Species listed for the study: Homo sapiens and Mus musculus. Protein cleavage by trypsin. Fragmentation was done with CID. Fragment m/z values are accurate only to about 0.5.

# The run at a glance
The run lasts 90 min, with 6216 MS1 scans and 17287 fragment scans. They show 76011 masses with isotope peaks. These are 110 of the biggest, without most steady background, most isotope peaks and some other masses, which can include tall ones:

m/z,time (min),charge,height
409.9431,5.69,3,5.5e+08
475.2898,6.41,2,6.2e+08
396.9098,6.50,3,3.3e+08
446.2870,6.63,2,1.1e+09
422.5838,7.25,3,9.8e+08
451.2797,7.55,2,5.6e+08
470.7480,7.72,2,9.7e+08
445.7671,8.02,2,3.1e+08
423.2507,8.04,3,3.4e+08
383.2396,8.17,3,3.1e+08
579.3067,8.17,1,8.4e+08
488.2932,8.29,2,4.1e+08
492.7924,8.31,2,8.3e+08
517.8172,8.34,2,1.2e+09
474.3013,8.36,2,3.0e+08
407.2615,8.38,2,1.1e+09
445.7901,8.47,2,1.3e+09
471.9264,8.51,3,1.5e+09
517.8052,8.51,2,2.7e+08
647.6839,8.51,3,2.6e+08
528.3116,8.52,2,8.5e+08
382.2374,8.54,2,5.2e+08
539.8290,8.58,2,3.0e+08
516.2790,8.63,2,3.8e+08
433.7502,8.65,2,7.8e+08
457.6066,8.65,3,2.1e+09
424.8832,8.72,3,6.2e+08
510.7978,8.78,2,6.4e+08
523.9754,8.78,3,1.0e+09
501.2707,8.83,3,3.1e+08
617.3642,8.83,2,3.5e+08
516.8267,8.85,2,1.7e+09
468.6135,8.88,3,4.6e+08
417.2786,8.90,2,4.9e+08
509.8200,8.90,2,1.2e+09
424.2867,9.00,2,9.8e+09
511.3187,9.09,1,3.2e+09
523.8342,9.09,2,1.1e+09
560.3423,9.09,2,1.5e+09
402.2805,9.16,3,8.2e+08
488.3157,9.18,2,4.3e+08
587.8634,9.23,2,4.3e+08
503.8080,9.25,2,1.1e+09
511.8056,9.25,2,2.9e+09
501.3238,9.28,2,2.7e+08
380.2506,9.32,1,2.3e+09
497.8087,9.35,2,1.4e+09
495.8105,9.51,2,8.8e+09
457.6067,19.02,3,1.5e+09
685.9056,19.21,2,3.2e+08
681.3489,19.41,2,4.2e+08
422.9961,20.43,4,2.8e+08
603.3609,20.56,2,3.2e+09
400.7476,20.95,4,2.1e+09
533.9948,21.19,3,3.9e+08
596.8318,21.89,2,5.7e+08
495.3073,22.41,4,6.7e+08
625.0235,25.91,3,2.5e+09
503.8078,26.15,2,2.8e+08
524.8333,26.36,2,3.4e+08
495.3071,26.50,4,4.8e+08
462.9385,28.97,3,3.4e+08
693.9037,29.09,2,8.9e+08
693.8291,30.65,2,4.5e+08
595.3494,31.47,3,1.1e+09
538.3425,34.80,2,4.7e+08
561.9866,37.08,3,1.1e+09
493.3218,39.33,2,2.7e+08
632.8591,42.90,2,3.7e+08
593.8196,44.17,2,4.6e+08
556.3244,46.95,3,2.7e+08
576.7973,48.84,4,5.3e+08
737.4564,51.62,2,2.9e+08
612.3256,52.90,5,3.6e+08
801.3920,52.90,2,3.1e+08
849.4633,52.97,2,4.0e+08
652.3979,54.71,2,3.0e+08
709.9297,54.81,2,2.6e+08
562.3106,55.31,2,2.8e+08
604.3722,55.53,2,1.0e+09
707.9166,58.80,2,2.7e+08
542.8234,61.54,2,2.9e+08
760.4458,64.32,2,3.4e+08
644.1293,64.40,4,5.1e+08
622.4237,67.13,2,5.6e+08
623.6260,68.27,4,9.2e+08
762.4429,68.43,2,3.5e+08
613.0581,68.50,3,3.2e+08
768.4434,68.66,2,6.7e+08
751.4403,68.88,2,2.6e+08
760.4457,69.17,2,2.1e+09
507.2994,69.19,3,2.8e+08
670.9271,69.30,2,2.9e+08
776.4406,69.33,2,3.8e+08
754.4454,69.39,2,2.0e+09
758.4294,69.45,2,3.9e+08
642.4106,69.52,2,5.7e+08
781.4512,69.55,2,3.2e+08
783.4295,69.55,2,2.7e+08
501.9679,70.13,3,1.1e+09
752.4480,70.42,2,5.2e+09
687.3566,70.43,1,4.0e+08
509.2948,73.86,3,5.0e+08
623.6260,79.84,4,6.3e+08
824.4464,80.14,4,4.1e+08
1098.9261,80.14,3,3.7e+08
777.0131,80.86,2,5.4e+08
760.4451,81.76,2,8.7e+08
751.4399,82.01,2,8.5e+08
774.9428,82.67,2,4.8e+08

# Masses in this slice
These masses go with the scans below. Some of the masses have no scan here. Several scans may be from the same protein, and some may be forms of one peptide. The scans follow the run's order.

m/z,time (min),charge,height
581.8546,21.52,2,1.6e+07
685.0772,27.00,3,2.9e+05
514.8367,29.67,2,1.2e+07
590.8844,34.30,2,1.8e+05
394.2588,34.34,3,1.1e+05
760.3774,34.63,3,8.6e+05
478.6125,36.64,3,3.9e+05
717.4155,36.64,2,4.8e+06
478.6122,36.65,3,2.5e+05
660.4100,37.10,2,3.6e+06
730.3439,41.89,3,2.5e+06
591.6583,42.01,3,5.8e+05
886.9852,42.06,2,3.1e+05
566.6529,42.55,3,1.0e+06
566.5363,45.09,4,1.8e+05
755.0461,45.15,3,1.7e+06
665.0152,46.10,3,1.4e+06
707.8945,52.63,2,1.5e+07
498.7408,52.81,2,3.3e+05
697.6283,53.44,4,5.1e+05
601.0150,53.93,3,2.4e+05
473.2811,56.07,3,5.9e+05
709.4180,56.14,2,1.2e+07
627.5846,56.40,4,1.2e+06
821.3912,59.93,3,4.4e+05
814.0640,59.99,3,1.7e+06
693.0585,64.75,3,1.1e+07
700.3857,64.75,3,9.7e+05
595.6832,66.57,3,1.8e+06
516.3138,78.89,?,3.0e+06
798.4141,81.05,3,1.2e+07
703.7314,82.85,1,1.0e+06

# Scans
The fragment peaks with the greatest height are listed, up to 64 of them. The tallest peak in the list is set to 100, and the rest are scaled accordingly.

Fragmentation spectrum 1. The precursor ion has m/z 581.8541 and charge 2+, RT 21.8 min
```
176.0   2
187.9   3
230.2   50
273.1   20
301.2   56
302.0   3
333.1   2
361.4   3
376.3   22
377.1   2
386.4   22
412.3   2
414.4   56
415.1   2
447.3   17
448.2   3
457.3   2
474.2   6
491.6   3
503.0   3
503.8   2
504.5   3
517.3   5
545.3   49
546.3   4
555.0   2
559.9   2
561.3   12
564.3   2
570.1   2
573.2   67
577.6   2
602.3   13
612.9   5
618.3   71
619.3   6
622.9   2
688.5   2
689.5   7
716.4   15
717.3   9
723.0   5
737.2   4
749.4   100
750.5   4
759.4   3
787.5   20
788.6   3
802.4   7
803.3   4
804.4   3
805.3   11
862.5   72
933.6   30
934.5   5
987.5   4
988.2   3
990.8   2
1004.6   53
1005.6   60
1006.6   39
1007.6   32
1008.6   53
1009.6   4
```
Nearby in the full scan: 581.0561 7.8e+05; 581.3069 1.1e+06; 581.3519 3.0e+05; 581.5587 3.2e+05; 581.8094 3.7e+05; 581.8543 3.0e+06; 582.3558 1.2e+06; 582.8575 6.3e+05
Peak identities: {"376.3": "y1", "377.1": "y1 iso1", "447.3": "y2", "448.2": "y2 iso1", "474.2": "b2", "517.3": "a3", "545.3": "b3", "546.3": "b3 iso1", "561.3": "y3", "573.2": "precursor-H2O(2+)", "602.3": "b4", "618.3": "y4", "619.3": "y4 iso1", "689.5": "y5", "716.4": "b5", "759.4": "a6", "787.5": "b6", "788.6": "b6 iso1", "802.4": "y6", "803.3": "y6 iso1"}
Best match: (tmt)-MLAGNAK(tmt) - 0.98
Source protein: Phosphatidylcholine translocator ABCB4 (Abcb4, P21440)

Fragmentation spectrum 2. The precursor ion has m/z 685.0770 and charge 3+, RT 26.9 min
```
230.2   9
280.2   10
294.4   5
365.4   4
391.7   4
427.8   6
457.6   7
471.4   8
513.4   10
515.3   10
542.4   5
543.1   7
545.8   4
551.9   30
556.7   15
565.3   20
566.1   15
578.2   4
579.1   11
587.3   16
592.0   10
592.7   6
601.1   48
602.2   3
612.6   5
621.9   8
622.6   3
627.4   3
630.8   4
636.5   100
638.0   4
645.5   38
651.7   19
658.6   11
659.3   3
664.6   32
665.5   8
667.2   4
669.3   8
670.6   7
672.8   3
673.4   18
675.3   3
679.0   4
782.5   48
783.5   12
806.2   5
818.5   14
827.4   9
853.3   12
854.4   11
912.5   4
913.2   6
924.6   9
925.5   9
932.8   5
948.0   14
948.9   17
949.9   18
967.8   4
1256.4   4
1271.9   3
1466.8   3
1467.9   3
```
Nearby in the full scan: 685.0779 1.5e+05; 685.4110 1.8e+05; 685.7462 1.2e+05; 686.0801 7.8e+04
Peak identities: {"294.4": "b1(2+)", "391.7": "y7(2+)", "471.4": "b5(2+)", "513.4": "y10(2+)", "515.3": "b6(2+)", "551.9": "b12(3+)", "556.7": "y11(2+)", "565.3": "b7(2+)", "587.3": "b1", "592.0": "b8-H2O(2+) or y12-NH3(2+)", "601.1": "b8(2+)", "627.4": "b9-H2O(2+)", "636.5": "b9(2+)", "645.5": "b15(3+)", "782.5": "y7", "783.5": "y7 iso1", "818.5": "b12-NH3(2+) or b12-H2O(2+)", "827.4": "b12(2+)", "853.3": "y8", "924.6": "y9 or b5-NH3", "967.8": "b15(2+)", "1256.4": "y13", "1466.8": "y15", "1467.9": "y15 iso1"}
Best match: (tmt)-K(tmt)PLGSSTAAPQRPIAT - 0.99
Source protein: Microtubule-associated protein RP/EB family member 1 (Mapre1, Q61166)

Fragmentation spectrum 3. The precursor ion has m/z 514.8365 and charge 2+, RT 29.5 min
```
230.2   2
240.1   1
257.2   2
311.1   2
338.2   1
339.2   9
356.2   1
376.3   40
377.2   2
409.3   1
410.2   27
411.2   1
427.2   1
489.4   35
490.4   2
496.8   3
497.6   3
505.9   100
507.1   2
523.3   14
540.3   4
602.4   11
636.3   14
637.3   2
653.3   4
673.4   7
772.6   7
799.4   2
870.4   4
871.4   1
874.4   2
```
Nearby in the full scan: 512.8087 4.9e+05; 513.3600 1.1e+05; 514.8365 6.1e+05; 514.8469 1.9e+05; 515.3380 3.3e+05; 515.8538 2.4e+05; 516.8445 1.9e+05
Peak identities: {"338.2": "b3-H2O", "339.2": "b3-NH3", "356.2": "b3", "376.3": "y1", "377.2": "y1 iso1", "410.2": "b4-NH3", "411.2": "b4-NH3 iso1", "427.2": "b4", "489.4": "y2", "490.4": "y2 iso1", "505.9": "precursor-H2O(2+)", "523.3": "b5-NH3", "540.3": "b5", "602.4": "y3", "636.3": "b6-NH3", "637.3": "b6-NH3 iso1", "653.3": "b6", "673.4": "y4", "772.6": "y5"}
Best match: QQVALLK(tmt) - 0.99
Source protein: Aminoacyl tRNA synthase complex-interacting multifunctional protein 1 (Aimp1, P31230)

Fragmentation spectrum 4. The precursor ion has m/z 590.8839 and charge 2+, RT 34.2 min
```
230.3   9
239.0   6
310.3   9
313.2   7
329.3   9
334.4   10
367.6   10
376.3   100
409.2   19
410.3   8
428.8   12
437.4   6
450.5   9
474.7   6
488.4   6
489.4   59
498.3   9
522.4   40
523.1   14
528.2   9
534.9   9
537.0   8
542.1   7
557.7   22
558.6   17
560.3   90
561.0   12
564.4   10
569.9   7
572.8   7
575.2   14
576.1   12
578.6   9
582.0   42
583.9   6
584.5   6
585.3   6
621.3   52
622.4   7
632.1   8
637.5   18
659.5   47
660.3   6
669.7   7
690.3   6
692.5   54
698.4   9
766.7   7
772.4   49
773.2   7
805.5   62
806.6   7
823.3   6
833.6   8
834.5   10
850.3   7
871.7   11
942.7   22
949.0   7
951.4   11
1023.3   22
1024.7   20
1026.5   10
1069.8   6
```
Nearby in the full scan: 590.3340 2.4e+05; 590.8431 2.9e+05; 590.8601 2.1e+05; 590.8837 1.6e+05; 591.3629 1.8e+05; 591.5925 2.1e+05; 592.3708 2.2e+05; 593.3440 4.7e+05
Peak identities: {"239.0": "b2", "310.3": "b3", "376.3": "y1", "409.2": "b4", "489.4": "y2", "522.4": "b5", "560.3": "y3", "582.0": "precursor-H2O(2+)", "621.3": "b6", "622.4": "b6 iso1", "659.5": "y4", "660.3": "y4 iso1", "692.5": "b7", "772.4": "y5", "805.5": "b8", "806.6": "b8 iso1", "871.7": "y6", "942.7": "y7"}
Best match: THAVLVALK(tmt) - 0.99
Source protein: Proteasome subunit alpha type-1 (Psma1, Q9R1P4)

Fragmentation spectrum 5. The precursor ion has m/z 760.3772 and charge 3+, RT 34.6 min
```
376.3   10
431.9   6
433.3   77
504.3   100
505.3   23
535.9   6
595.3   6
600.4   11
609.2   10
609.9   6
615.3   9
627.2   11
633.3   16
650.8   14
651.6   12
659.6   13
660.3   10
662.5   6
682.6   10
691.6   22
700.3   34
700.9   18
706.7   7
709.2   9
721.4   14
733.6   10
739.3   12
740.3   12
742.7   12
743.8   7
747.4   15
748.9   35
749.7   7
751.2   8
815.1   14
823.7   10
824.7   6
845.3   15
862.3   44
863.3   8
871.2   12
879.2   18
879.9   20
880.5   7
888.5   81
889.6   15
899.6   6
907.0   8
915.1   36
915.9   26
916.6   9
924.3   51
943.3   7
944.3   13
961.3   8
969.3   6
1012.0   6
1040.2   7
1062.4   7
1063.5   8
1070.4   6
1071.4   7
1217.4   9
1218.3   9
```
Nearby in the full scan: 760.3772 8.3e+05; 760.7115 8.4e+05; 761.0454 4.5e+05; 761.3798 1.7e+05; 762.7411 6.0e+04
Peak identities: {"376.3": "y1", "431.9": "y6(2+)", "433.3": "y2", "504.3": "y3", "505.3": "y3 iso1", "535.9": "b10(2+)", "600.4": "b11-H2O(2+)", "609.2": "b11(2+)", "615.3": "y4-H2O", "633.3": "y4", "650.8": "b12-H2O(2+)", "659.6": "b12(2+)", "700.3": "b13-H2O(2+)", "709.2": "b13(2+)", "739.3": "b7", "747.4": "y5", "823.7": "b15(2+)", "862.3": "y6", "863.3": "y6 iso1", "888.5": "b16(2+)", "915.1": "b17-H2O(2+)", "924.3": "b17(2+)", "1012.0": "y17-H2O(2+)", "1062.4": "y8", "1070.4": "b10", "1217.4": "b11"}
Best match: THSPQTSAM(ox)LFTVDNEAGK(tmt) - 0.99
Source protein: Alanine--tRNA ligase, cytoplasmic (Aars1, Q8BGQ7)

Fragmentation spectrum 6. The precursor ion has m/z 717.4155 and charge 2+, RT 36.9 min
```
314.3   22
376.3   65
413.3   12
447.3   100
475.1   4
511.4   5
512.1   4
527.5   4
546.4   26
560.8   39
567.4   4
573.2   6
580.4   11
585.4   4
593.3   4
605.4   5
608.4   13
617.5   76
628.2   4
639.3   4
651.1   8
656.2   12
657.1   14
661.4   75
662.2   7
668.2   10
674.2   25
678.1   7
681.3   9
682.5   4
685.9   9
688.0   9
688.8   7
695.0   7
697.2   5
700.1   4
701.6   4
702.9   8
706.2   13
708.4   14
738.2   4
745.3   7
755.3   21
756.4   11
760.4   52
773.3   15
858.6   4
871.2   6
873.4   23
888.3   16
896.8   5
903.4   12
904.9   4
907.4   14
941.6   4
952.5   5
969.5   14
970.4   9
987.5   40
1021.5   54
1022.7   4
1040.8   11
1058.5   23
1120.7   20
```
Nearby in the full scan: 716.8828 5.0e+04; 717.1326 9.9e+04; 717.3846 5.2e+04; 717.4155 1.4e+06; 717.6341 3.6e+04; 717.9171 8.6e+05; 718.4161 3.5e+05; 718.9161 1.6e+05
Peak identities: {"314.3": "b3", "376.3": "y1", "413.3": "b4", "447.3": "y2", "511.4": "y7(2+)", "527.5": "b5", "546.4": "y3", "560.8": "y8(2+)", "617.5": "y9(2+)", "661.4": "y4", "674.2": "b6", "708.4": "precursor-H2O(2+)", "755.3": "b7-H2O", "760.4": "y5", "773.3": "b7", "888.3": "b8", "907.4": "y6", "969.5": "b9-H2O", "970.4": "b9-H2O iso1", "987.5": "b9", "1021.5": "y7", "1022.7": "y7 iso1", "1058.5": "b10", "1120.7": "y8"}
Best match: TVIVNM(ox)VDVAK(tmt) - 0.99
Source protein: Eukaryotic translation initiation factor 5 (Eif5, P59325)

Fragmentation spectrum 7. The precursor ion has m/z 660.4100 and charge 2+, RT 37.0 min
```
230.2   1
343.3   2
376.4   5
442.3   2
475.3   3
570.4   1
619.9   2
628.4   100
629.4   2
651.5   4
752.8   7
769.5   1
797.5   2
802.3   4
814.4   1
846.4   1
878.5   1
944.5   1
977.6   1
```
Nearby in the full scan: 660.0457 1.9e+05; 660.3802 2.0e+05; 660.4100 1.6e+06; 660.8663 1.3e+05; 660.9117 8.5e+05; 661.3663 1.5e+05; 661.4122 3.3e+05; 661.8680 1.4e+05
Peak identities: {"343.3": "b1", "376.4": "y1", "442.3": "b2", "651.5": "precursor-H2O(2+)", "797.5": "b5", "944.5": "b6"}
Best match: (tmt)-LVQNIM(ox)K(tmt) - 0.90
Source protein: Cysteine desulfurase (Nfs1, Q9Z1J3)

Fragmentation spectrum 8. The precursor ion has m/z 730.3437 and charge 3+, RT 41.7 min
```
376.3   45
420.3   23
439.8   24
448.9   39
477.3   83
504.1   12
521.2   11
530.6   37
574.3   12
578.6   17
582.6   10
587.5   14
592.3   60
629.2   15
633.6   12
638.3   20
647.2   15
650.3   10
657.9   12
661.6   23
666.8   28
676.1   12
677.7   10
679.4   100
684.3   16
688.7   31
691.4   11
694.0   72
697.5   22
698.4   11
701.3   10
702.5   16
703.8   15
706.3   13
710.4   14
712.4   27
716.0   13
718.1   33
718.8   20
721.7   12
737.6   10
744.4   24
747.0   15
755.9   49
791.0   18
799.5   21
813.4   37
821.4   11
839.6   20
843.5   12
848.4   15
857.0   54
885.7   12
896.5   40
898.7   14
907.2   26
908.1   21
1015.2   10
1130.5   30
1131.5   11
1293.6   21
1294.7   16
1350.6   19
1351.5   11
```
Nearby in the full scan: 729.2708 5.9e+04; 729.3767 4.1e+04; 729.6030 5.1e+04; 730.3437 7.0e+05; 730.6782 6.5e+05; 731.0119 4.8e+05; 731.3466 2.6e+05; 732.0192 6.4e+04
Peak identities: {"376.3": "y1", "420.3": "y5(2+)", "448.9": "y6(2+) or b8-H2O(2+)", "477.3": "y2", "574.3": "y3-H2O", "592.3": "y3", "638.3": "y9(2+) or b11-H2O(2+)", "647.2": "b11(2+)", "666.8": "b12-H2O(2+)", "676.1": "b12(2+)", "679.4": "y4", "688.7": "y10(2+)", "747.0": "b13-H2O(2+)", "755.9": "b13(2+)", "799.5": "b14(2+)", "813.4": "b7", "821.4": "y5-H2O", "857.0": "b15(2+)", "896.5": "y6", "907.2": "b16(2+)", "1130.5": "b10", "1131.5": "b10 iso1", "1293.6": "b11", "1294.7": "b11 iso1", "1350.6": "b12", "1351.5": "b12 iso1"}
Best match: FTIGHAWTTDYGC(cam)SDTK(tmt) - 0.99
Source protein: Prolyl endopeptidase (Prep, Q9QUR6)

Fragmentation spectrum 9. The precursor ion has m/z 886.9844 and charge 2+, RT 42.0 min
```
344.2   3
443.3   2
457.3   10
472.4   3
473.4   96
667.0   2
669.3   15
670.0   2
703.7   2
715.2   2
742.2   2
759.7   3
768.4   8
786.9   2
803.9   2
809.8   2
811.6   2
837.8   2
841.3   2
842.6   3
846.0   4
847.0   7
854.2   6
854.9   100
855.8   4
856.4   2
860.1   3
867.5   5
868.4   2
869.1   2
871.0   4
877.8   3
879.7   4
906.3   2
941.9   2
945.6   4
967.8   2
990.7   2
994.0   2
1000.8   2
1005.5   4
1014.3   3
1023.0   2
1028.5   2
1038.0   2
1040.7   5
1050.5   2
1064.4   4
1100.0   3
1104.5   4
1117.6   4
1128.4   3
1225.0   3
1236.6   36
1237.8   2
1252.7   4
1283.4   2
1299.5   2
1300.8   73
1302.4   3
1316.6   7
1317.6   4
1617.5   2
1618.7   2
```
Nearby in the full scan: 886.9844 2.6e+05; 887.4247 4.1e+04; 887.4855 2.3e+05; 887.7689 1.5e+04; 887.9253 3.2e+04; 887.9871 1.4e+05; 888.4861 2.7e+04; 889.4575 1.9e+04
Peak identities: {"344.2": "b1", "457.3": "b2", "473.4": "y2", "669.3": "b4", "768.4": "b5", "867.5": "b6", "868.4": "b6 iso1", "1005.5": "y7", "1014.3": "b7", "1104.5": "y8", "1128.4": "b8", "1300.8": "b10", "1316.6": "y10", "1317.6": "y10 iso1"}
Best match: (tmt)-NLPDVVM(ox)NGDPK(tmt) - 0.99
Source protein: Cysteine desulfurase (Nfs1, Q9Z1J3)

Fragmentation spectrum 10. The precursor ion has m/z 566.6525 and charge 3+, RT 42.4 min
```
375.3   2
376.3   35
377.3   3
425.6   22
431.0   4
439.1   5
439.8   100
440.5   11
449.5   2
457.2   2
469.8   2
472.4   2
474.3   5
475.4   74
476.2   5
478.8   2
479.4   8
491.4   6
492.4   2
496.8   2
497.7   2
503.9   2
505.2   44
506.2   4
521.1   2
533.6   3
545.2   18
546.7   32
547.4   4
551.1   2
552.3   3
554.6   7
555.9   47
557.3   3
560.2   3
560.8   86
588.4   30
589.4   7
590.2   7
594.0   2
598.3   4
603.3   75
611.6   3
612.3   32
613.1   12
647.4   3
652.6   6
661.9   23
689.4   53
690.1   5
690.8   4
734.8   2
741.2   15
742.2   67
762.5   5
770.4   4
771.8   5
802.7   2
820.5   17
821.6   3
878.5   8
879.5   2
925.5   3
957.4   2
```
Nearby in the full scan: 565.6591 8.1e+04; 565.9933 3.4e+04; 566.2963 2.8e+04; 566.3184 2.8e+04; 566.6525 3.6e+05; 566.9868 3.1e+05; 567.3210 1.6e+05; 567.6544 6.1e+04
Peak identities: {"376.3": "y1", "377.3": "y1 iso1", "439.8": "b6(2+)", "475.4": "y2", "476.2": "y2 iso1", "479.4": "y6(2+)", "505.2": "b7(2+)", "546.7": "b8-H2O(2+)", "555.9": "b8(2+)", "588.4": "y3", "603.3": "b9-H2O(2+)", "612.3": "b9(2+)", "661.9": "b10(2+)", "689.4": "y4", "820.5": "y5", "821.6": "y5 iso1", "878.5": "b6", "879.5": "b6 iso1"}
Best match: (tmt)-YGAGYHMTLVK(tmt) - 0.99
Source protein: Phospholipid-transporting ATPase ABCA3 (Abca3, Q8R420)

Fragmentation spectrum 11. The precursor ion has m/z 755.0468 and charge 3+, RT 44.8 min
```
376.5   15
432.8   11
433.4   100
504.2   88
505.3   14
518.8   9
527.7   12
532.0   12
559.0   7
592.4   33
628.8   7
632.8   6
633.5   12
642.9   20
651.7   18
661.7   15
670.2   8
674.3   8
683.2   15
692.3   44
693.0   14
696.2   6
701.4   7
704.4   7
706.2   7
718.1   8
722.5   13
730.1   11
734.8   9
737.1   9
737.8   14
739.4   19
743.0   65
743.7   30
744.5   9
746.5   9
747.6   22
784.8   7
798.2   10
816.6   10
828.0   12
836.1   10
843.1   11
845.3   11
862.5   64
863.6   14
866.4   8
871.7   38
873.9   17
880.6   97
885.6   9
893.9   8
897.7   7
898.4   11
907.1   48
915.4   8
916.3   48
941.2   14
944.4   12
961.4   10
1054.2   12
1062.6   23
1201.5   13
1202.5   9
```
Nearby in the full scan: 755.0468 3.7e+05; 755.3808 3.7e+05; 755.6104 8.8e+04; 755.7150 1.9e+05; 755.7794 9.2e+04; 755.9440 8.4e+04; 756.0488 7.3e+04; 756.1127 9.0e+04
Relative to scan 5, the neutral mass is about 15.99 Da lighter. The peaks in common include that scan's b7, y1, y2, y3, y4, y5, y6 and y8. Shifted by that mass, divided by the ion's charge: that scan's b10(2+) to 527.7, b11 to 1201.5, b12(2+) to 651.7, b13(2+) to 701.4, b16(2+) to 880.6.
Peak identities: {"376.5": "y1", "433.4": "y2", "504.2": "y3", "505.3": "y3 iso1", "527.7": "b10(2+)", "532.0": "y8(2+)", "592.4": "b11-H2O(2+)", "633.5": "y4", "642.9": "b12-H2O(2+)", "651.7": "b12(2+)", "692.3": "b13-H2O(2+)", "701.4": "b13(2+)", "739.4": "b7", "747.6": "y5", "862.5": "y6", "863.6": "y6 iso1", "871.7": "b16-H2O(2+)", "880.6": "b16(2+)", "907.1": "b17-H2O(2+)", "916.3": "b17(2+)", "944.4": "b18(2+) or y7-NH3", "961.4": "y7", "1062.6": "y8", "1201.5": "b11", "1202.5": "b11 iso1"}
Best match: THSPQTSAMLFTVDNEAGK(tmt) - 0.99
Source protein: Alanine--tRNA ligase, cytoplasmic (Aars1, Q8BGQ7)

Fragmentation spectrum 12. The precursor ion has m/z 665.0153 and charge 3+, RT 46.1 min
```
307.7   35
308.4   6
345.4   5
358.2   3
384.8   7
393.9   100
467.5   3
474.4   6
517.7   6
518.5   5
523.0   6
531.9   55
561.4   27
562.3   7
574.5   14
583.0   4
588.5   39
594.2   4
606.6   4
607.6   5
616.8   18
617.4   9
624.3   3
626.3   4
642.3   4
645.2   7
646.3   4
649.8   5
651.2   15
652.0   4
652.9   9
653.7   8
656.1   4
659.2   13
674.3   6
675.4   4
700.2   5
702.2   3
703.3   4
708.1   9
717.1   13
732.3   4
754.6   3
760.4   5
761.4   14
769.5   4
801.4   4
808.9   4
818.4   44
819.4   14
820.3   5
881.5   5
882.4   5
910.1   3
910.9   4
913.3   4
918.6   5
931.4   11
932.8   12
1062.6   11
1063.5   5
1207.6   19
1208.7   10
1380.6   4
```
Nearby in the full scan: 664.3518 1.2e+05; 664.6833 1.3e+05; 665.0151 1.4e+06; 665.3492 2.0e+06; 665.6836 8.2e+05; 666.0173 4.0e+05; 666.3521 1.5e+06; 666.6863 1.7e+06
Peak identities: {"307.7": "b3(2+)", "358.2": "a1", "393.9": "b5(2+)", "474.4": "y4", "531.9": "b7(2+)", "561.4": "y5", "562.3": "y5 iso1", "588.5": "b8(2+)", "616.8": "b9(2+)", "651.2": "b10-H2O(2+)", "652.9": "y12-H2O(2+)", "659.2": "precursor-H2O(3+)", "674.3": "y6", "708.1": "b11-H2O(2+)", "717.1": "b11(2+)", "760.4": "b12(2+)", "761.4": "y7", "769.5": "b5-NH3", "818.4": "y8", "819.4": "y8 iso1", "881.5": "b14(2+)", "910.1": "b15(2+)", "931.4": "y9", "1062.6": "b7", "1063.5": "b7 iso1", "1207.6": "y11", "1208.7": "y11 iso1"}
Best match: (tmt)-RLDGDFELGSISNQGR - 0.99
Source protein: Phosphatidylcholine translocator ABCB4 (Abcb4, P21440)

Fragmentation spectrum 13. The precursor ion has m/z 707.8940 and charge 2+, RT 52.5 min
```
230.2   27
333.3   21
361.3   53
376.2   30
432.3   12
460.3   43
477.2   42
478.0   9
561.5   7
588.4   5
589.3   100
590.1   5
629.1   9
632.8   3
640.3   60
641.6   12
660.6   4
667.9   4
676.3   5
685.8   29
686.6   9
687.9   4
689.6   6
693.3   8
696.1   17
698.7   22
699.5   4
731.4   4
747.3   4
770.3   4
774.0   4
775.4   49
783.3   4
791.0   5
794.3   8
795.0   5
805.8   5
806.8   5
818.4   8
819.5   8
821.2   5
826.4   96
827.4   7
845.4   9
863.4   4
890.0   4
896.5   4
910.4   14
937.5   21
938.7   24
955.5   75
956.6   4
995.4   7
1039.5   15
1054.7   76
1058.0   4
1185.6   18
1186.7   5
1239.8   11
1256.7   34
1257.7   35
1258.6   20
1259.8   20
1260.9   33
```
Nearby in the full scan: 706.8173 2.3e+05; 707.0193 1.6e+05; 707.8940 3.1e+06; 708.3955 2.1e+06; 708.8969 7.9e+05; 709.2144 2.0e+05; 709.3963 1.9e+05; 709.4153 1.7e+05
Peak identities: {"333.3": "a1", "361.3": "b1", "376.2": "y1", "432.3": "a2", "460.3": "b2", "477.2": "y2", "589.3": "b3", "590.1": "b3 iso1", "640.3": "y3", "698.7": "precursor-H2O(2+)", "747.3": "a4", "775.4": "b4", "826.4": "y4", "827.4": "y4 iso1", "910.4": "a5", "937.5": "y5-H2O", "955.5": "y5", "956.6": "y5 iso1", "1039.5": "b6", "1054.7": "y6"}
Best match: (tmt)-MVEWYTK(tmt) - 0.99
Source protein: Cytosolic 5'-nucleotidase 3A (Nt5c3a, Q9D020)

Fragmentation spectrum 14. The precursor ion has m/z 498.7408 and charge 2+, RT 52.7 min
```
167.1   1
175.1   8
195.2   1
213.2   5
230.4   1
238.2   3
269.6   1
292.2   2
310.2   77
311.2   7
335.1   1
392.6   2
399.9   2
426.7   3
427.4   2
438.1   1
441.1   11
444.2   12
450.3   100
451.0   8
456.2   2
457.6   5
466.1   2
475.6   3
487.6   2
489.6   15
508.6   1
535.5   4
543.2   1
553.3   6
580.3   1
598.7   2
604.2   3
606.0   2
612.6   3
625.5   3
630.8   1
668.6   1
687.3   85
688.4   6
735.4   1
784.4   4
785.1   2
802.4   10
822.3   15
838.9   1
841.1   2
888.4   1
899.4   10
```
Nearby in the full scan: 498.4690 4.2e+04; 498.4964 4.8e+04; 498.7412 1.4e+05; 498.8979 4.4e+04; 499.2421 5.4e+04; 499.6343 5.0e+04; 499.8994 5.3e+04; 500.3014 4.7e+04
Peak identities: none
Best match: not identified

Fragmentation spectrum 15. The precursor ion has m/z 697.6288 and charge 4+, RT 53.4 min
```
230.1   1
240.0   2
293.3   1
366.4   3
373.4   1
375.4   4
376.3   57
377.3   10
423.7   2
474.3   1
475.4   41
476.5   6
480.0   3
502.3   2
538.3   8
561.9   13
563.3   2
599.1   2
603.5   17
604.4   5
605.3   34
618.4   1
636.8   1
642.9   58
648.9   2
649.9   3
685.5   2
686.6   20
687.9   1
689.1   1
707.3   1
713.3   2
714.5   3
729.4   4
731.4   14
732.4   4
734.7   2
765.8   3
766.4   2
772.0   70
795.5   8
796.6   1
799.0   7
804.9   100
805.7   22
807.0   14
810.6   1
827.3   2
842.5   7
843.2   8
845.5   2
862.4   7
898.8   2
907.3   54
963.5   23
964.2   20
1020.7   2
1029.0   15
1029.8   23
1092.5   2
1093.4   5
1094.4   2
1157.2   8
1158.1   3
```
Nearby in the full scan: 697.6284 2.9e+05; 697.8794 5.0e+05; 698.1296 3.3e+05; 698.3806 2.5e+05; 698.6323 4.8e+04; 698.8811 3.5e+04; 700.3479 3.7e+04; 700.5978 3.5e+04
Peak identities: {"366.4": "y4(2+)", "376.3": "y1", "377.3": "y1 iso1", "475.4": "y2", "476.5": "y2 iso1", "603.5": "y3", "604.4": "y3 iso1", "714.5": "y4-NH3", "731.4": "y4", "732.4": "y4 iso1", "807.0": "b12(2+)", "842.5": "b13(2+)", "862.4": "y5", "907.3": "b14(2+)", "963.5": "b15(2+)", "1029.0": "b16(2+)", "1093.4": "b17(2+)", "1157.2": "b18(2+)"}
Best match: (tmt)-K(tmt)NPGVGNGDDEAAELMQQVK(tmt) - 0.99
Source protein: Microtubule-associated protein RP/EB family member 1 (Mapre1, Q61166)

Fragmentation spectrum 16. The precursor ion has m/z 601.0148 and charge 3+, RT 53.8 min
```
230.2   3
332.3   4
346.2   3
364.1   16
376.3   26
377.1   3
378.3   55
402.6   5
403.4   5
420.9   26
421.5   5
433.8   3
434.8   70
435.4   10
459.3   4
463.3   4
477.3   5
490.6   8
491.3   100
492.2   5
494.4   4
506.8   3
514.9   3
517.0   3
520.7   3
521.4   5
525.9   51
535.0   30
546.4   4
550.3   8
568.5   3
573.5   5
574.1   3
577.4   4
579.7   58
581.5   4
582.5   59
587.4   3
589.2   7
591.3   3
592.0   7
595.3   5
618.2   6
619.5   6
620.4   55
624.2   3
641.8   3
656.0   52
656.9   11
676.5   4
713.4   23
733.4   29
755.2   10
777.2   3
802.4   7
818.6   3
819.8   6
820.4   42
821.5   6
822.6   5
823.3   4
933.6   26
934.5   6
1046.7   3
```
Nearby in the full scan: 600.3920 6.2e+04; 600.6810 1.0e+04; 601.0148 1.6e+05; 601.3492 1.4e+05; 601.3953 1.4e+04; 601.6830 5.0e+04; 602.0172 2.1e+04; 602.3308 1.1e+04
Peak identities: {"376.3": "y1", "378.3": "b4(2+)", "434.8": "b5(2+)", "477.3": "a2", "491.3": "y2", "492.2": "y2 iso1", "525.9": "b7-H2O(2+)", "535.0": "b7(2+)", "582.5": "b8-H2O(2+)", "620.4": "y3", "656.0": "b9(2+)", "713.4": "b10(2+)", "733.4": "y4", "820.4": "y5", "821.5": "y5 iso1", "933.6": "y6", "934.5": "y6 iso1", "1046.7": "y7"}
Best match: (tmt)-QM(ox)LHILSLEDK(tmt) - 0.99
Source protein: Phospholipid-transporting ATPase ABCA3 (Abca3, Q8R420)

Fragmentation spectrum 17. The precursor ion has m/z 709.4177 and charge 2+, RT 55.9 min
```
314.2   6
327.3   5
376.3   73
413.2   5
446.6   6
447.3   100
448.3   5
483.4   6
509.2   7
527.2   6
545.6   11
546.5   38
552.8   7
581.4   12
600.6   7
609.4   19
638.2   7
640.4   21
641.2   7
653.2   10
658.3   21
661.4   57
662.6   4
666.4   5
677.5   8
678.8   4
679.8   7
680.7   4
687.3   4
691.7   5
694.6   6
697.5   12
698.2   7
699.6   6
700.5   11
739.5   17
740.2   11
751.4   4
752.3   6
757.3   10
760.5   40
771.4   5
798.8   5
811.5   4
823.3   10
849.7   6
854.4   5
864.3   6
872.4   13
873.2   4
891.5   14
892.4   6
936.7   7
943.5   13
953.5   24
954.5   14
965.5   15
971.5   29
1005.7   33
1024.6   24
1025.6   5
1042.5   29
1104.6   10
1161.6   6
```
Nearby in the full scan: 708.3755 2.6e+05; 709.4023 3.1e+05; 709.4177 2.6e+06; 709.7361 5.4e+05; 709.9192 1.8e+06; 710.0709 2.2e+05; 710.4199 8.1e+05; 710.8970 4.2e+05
Compared with scan 6, this peptide measures about 16.00 Da lighter. Recurring here: scan 6's b3, b4, b5, y1, y2, y3, y4 and y5. Shifted by that mass: scan 6's b6 to 658.3, b7 to 757.3, b8 to 872.4, b9 to 971.5, b10 to 1042.5.
Peak identities: {"314.2": "b3", "376.3": "y1", "413.2": "b4", "447.3": "y2", "448.3": "y2 iso1", "527.2": "b5", "546.5": "y3", "552.8": "y8(2+)", "609.4": "y9(2+)", "640.4": "b6-H2O", "641.2": "b6-H2O iso1", "658.3": "b6", "661.4": "y4", "662.6": "y4 iso1", "700.5": "precursor-H2O(2+)", "739.5": "b7-H2O", "757.3": "b7", "760.5": "y5", "854.4": "b8-H2O", "872.4": "b8", "873.2": "b8 iso1", "891.5": "y6", "892.4": "y6 iso1", "953.5": "b9-H2O", "971.5": "b9", "1005.7": "y7", "1024.6": "b10-H2O", "1042.5": "b10", "1104.6": "y8"}
Best match: TVIVNMVDVAK(tmt) - 0.99
Source protein: Eukaryotic translation initiation factor 5 (Eif5, P59325)

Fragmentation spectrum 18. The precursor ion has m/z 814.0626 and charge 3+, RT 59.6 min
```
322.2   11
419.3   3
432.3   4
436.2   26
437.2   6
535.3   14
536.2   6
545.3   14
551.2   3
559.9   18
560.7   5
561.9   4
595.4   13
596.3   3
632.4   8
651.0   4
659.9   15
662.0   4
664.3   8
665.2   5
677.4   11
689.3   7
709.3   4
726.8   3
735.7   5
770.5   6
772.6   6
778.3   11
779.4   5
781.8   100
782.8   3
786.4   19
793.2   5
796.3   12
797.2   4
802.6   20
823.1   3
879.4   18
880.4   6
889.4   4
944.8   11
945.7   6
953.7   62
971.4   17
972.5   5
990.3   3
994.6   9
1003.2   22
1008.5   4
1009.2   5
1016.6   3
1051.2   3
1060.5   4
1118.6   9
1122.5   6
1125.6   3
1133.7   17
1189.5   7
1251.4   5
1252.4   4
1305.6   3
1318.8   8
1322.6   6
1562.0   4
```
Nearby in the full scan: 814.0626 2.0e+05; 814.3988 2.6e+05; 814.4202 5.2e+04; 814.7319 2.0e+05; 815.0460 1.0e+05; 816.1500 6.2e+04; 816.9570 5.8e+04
Peak identities: {"322.2": "y2", "432.3": "b2", "436.2": "y3", "437.2": "y3 iso1", "535.3": "y4", "536.2": "y4 iso1", "545.3": "b3", "559.9": "b9(2+)", "595.4": "b10(2+)", "632.4": "b4", "651.0": "b11-H2O(2+)", "659.9": "b11(2+)", "662.0": "y11(2+)", "664.3": "y5", "689.3": "b5", "778.3": "y6", "779.4": "y6 iso1", "781.8": "b13(2+)", "786.4": "b6", "879.4": "y7", "880.4": "y7 iso1", "953.7": "b16(2+)", "971.4": "b8", "972.5": "b8 iso1", "990.3": "y8-H2O", "1003.2": "b17(2+)", "1008.5": "y8", "1118.6": "b9", "1122.5": "y9", "1133.7": "b19(2+)", "1189.5": "b10", "1251.4": "y10", "1252.4": "y10 iso1", "1305.6": "y11-NH3", "1318.8": "b11", "1322.6": "y11"}
Best match: (tmt)-AMLSGPGQFAENETNEVNFR - 0.99
Source protein: Elongin-C (Eloc, P83940)

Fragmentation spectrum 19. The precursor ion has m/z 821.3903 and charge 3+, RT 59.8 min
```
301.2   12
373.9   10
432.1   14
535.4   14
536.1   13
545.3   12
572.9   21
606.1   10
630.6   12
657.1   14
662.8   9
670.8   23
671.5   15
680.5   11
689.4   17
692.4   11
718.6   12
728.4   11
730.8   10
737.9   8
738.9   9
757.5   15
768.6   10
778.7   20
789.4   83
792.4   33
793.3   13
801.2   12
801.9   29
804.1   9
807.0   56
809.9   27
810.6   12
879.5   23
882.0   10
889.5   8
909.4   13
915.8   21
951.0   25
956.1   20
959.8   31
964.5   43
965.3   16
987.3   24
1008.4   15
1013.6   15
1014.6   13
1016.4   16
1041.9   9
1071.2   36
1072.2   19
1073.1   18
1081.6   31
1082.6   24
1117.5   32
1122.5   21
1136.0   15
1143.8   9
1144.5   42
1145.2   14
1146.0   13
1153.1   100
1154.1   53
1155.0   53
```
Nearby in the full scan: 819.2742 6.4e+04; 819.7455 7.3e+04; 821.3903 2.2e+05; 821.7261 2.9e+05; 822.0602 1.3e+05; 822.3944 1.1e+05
Compared with scan 18, the neutral mass is about 21.98 Da heavier. The peaks in common include that scan's b2, b3, b5, y4, y7, y8 and y9. Moved by the same mass, divided by the ion's charge: that scan's b13(2+) to 792.4, b16(2+) to 964.5, b19(2+) to 1144.5.
Peak identities: {"301.2": "b1", "432.1": "b2", "535.4": "y4", "545.3": "b3", "689.4": "b5", "792.4": "b13(2+)", "810.6": "y13(2+)", "879.5": "y7", "959.8": "y17(2+)", "964.5": "b16(2+)", "1008.4": "y8", "1071.2": "b18(2+)", "1081.6": "y19(2+)", "1122.5": "y9", "1144.5": "b19(2+)"}
Best match: (tmt)-AMLSGPGQFAENETNEVNFR + a sodium ion in place of a proton (+21.982 Da) (site open) - 0.90
Source protein: Elongin-C (Eloc, P83940)

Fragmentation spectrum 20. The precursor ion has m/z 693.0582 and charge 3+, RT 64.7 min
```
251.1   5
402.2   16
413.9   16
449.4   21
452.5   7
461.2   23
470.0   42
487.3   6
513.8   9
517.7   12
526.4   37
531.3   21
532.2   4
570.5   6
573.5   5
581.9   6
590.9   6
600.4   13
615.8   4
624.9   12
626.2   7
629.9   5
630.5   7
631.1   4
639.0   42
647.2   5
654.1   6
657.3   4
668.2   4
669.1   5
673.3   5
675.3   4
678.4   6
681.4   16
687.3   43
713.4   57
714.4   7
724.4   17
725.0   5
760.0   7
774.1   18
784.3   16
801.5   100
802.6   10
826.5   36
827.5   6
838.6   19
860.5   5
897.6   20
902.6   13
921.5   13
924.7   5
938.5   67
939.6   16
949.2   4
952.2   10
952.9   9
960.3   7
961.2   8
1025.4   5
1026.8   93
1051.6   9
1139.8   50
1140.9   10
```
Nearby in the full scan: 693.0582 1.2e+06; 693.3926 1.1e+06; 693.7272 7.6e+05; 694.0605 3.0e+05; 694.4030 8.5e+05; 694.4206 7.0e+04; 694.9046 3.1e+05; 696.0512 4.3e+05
Peak identities: {"402.2": "y3", "413.9": "b5(2+)", "449.4": "b6(2+)", "470.0": "y8(2+)", "487.3": "b2", "513.8": "b7(2+)", "526.4": "y9(2+)", "531.3": "y4", "532.2": "y4 iso1", "570.5": "b8(2+)", "590.9": "y10(2+)", "600.4": "b3", "629.9": "b9-H2O(2+)", "639.0": "b9(2+)", "713.4": "b4", "714.4": "b4 iso1", "724.4": "b11(2+)", "774.1": "b12(2+)", "801.5": "y7", "802.6": "y7 iso1", "826.5": "b5", "827.5": "b5 iso1", "838.6": "b13(2+)", "860.5": "y15(2+)", "897.6": "b6", "902.6": "b14(2+)", "921.5": "y8-NH3", "938.5": "y8", "939.6": "y8 iso1", "952.2": "b15(2+)", "1026.8": "b7", "1051.6": "y9", "1139.8": "b8", "1140.9": "b8 iso1"}
Best match: (tmt)-QELILAEIHNGVEQVR - 0.99
Source protein: Aminoacyl tRNA synthase complex-interacting multifunctional protein 1 (Aimp1, P31230)

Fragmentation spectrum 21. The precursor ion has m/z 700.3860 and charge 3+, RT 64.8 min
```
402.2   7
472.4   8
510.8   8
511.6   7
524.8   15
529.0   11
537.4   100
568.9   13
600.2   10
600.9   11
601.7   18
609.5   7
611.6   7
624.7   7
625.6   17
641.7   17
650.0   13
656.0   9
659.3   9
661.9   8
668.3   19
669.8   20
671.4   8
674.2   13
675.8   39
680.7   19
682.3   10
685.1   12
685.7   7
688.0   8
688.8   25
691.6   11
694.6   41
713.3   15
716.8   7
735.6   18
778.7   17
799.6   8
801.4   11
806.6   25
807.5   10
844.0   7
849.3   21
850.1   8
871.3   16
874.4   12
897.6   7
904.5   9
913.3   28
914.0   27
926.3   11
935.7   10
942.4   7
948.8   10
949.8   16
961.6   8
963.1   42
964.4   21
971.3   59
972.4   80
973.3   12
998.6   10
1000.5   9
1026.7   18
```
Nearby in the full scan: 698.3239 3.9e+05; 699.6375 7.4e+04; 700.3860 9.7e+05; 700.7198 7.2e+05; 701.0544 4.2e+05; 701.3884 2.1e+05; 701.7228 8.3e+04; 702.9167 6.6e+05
Peak identities: none
Best match: unknown

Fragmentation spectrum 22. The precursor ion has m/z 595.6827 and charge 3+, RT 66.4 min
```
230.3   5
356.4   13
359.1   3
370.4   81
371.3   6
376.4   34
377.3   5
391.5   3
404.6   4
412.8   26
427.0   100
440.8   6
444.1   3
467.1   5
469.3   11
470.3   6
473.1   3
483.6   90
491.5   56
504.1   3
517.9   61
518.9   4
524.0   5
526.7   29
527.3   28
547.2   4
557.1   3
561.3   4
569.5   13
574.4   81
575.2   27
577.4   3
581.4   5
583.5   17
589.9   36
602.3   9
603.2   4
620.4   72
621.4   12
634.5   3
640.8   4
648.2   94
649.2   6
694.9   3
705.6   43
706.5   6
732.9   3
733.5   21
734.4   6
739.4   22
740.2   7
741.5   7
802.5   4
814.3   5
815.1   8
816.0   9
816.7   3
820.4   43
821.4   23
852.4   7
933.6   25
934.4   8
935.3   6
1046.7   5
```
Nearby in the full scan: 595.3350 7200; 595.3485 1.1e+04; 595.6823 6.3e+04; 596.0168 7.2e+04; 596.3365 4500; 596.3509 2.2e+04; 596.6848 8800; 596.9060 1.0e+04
Against scan 16, the neutral mass is about 16.00 Da lighter. The peaks in common include that scan's y1, y2, y3, y4, y5, y6 and y7. Moved by the same mass, divided by the ion's charge: that scan's b4(2+) to 370.4, b5(2+) to 427.0, b7(2+) to 526.7, b9(2+) to 648.2, b10(2+) to 705.6.
Peak identities: {"370.4": "b4(2+)", "376.4": "y1", "377.3": "y1 iso1", "427.0": "b5(2+)", "483.6": "b6(2+)", "491.5": "y2", "517.9": "b7-H2O(2+)", "524.0": "y7(2+)", "526.7": "b7(2+)", "574.4": "a3", "583.5": "b8(2+) or y8-H2O(2+)", "589.9": "precursor-H2O(3+)", "602.3": "b3", "603.2": "b3 iso1", "620.4": "y3", "621.4": "y3 iso1", "648.2": "b9(2+)", "705.6": "b10(2+)", "733.5": "y4", "734.4": "y4 iso1", "739.4": "b4", "740.2": "b4 iso1", "820.4": "y5", "821.4": "y5 iso1", "852.4": "b5", "933.6": "y6", "1046.7": "y7"}
Best match: (tmt)-QMLHILSLEDK(tmt) - 0.99
Source protein: Phospholipid-transporting ATPase ABCA3 (Abca3, Q8R420)

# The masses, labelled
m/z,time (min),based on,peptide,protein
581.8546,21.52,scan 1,(tmt)-MLAGNAK(tmt),Abcb4
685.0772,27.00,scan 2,(tmt)-K(tmt)PLGSSTAAPQRPIAT,Mapre1
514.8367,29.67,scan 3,QQVALLK(tmt),Aimp1
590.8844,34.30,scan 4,THAVLVALK(tmt),Psma1
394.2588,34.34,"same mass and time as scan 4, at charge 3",THAVLVALK(tmt),Psma1
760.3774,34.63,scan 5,THSPQTSAM(ox)LFTVDNEAGK(tmt),Aars1
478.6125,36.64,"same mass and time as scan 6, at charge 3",TVIVNM(ox)VDVAK(tmt),Eif5
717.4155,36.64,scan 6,TVIVNM(ox)VDVAK(tmt),Eif5
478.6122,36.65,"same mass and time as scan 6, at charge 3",TVIVNM(ox)VDVAK(tmt),Eif5
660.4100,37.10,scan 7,(tmt)-LVQNIM(ox)K(tmt),Nfs1
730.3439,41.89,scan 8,FTIGHAWTTDYGC(cam)SDTK(tmt),Prep
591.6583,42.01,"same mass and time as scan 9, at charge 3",(tmt)-NLPDVVM(ox)NGDPK(tmt),Nfs1
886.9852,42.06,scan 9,(tmt)-NLPDVVM(ox)NGDPK(tmt),Nfs1
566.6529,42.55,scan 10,(tmt)-YGAGYHMTLVK(tmt),Abca3
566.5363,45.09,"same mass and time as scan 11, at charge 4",THSPQTSAMLFTVDNEAGK(tmt),Aars1
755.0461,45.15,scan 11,THSPQTSAMLFTVDNEAGK(tmt),Aars1
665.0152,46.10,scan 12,(tmt)-RLDGDFELGSISNQGR,Abcb4
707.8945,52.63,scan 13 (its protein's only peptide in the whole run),(tmt)-MVEWYTK(tmt),Nt5c3a (rests on one peptide)
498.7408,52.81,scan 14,unassigned,-
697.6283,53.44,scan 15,(tmt)-K(tmt)NPGVGNGDDEAAELMQQVK(tmt),Mapre1
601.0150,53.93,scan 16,(tmt)-QM(ox)LHILSLEDK(tmt),Abca3
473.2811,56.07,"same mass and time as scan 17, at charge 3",TVIVNMVDVAK(tmt),Eif5
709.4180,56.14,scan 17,TVIVNMVDVAK(tmt),Eif5
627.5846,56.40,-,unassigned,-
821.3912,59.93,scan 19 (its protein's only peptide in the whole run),"(tmt)-AMLSGPGQFAENETNEVNFR plus a sodium ion in place of a proton (+21.982 Da), site not determined",Eloc (rests on one peptide)
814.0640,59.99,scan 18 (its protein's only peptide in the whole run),(tmt)-AMLSGPGQFAENETNEVNFR,Eloc (rests on one peptide)
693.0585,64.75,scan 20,(tmt)-QELILAEIHNGVEQVR,Aimp1
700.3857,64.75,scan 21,unassigned,-
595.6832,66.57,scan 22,(tmt)-QMLHILSLEDK(tmt),Abca3
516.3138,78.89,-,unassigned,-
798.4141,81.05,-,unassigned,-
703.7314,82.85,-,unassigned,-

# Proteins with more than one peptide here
- Scans 1 and 12: 2 peptides of Phosphatidylcholine translocator ABCB4 (Abcb4, P21440). These scans cover residues 13-28 and 874-880 of its 1276 residues.
- Scans 2 and 15: 2 peptides of Microtubule-associated protein RP/EB family member 1 (Mapre1, Q61166). These scans cover residues 151-166 and 182-201 of its 268 residues.
- Scans 3 and 20: 2 peptides of Aminoacyl tRNA synthase complex-interacting multifunctional protein 1 (Aimp1, P31230). These scans cover residues 27-33 and 64-79 of its 310 residues.
- Scans 7 and 9: 2 peptides of Cysteine desulfurase (Nfs1, Q9Z1J3). These scans cover residues 331-349 of its 459 residues.
- Scans 10, 16 and 22: 2 peptides of Phospholipid-transporting ATPase ABCA3 (Abca3, Q8R420). These scans cover residues 647-657 and 754-764 of its 1704 residues.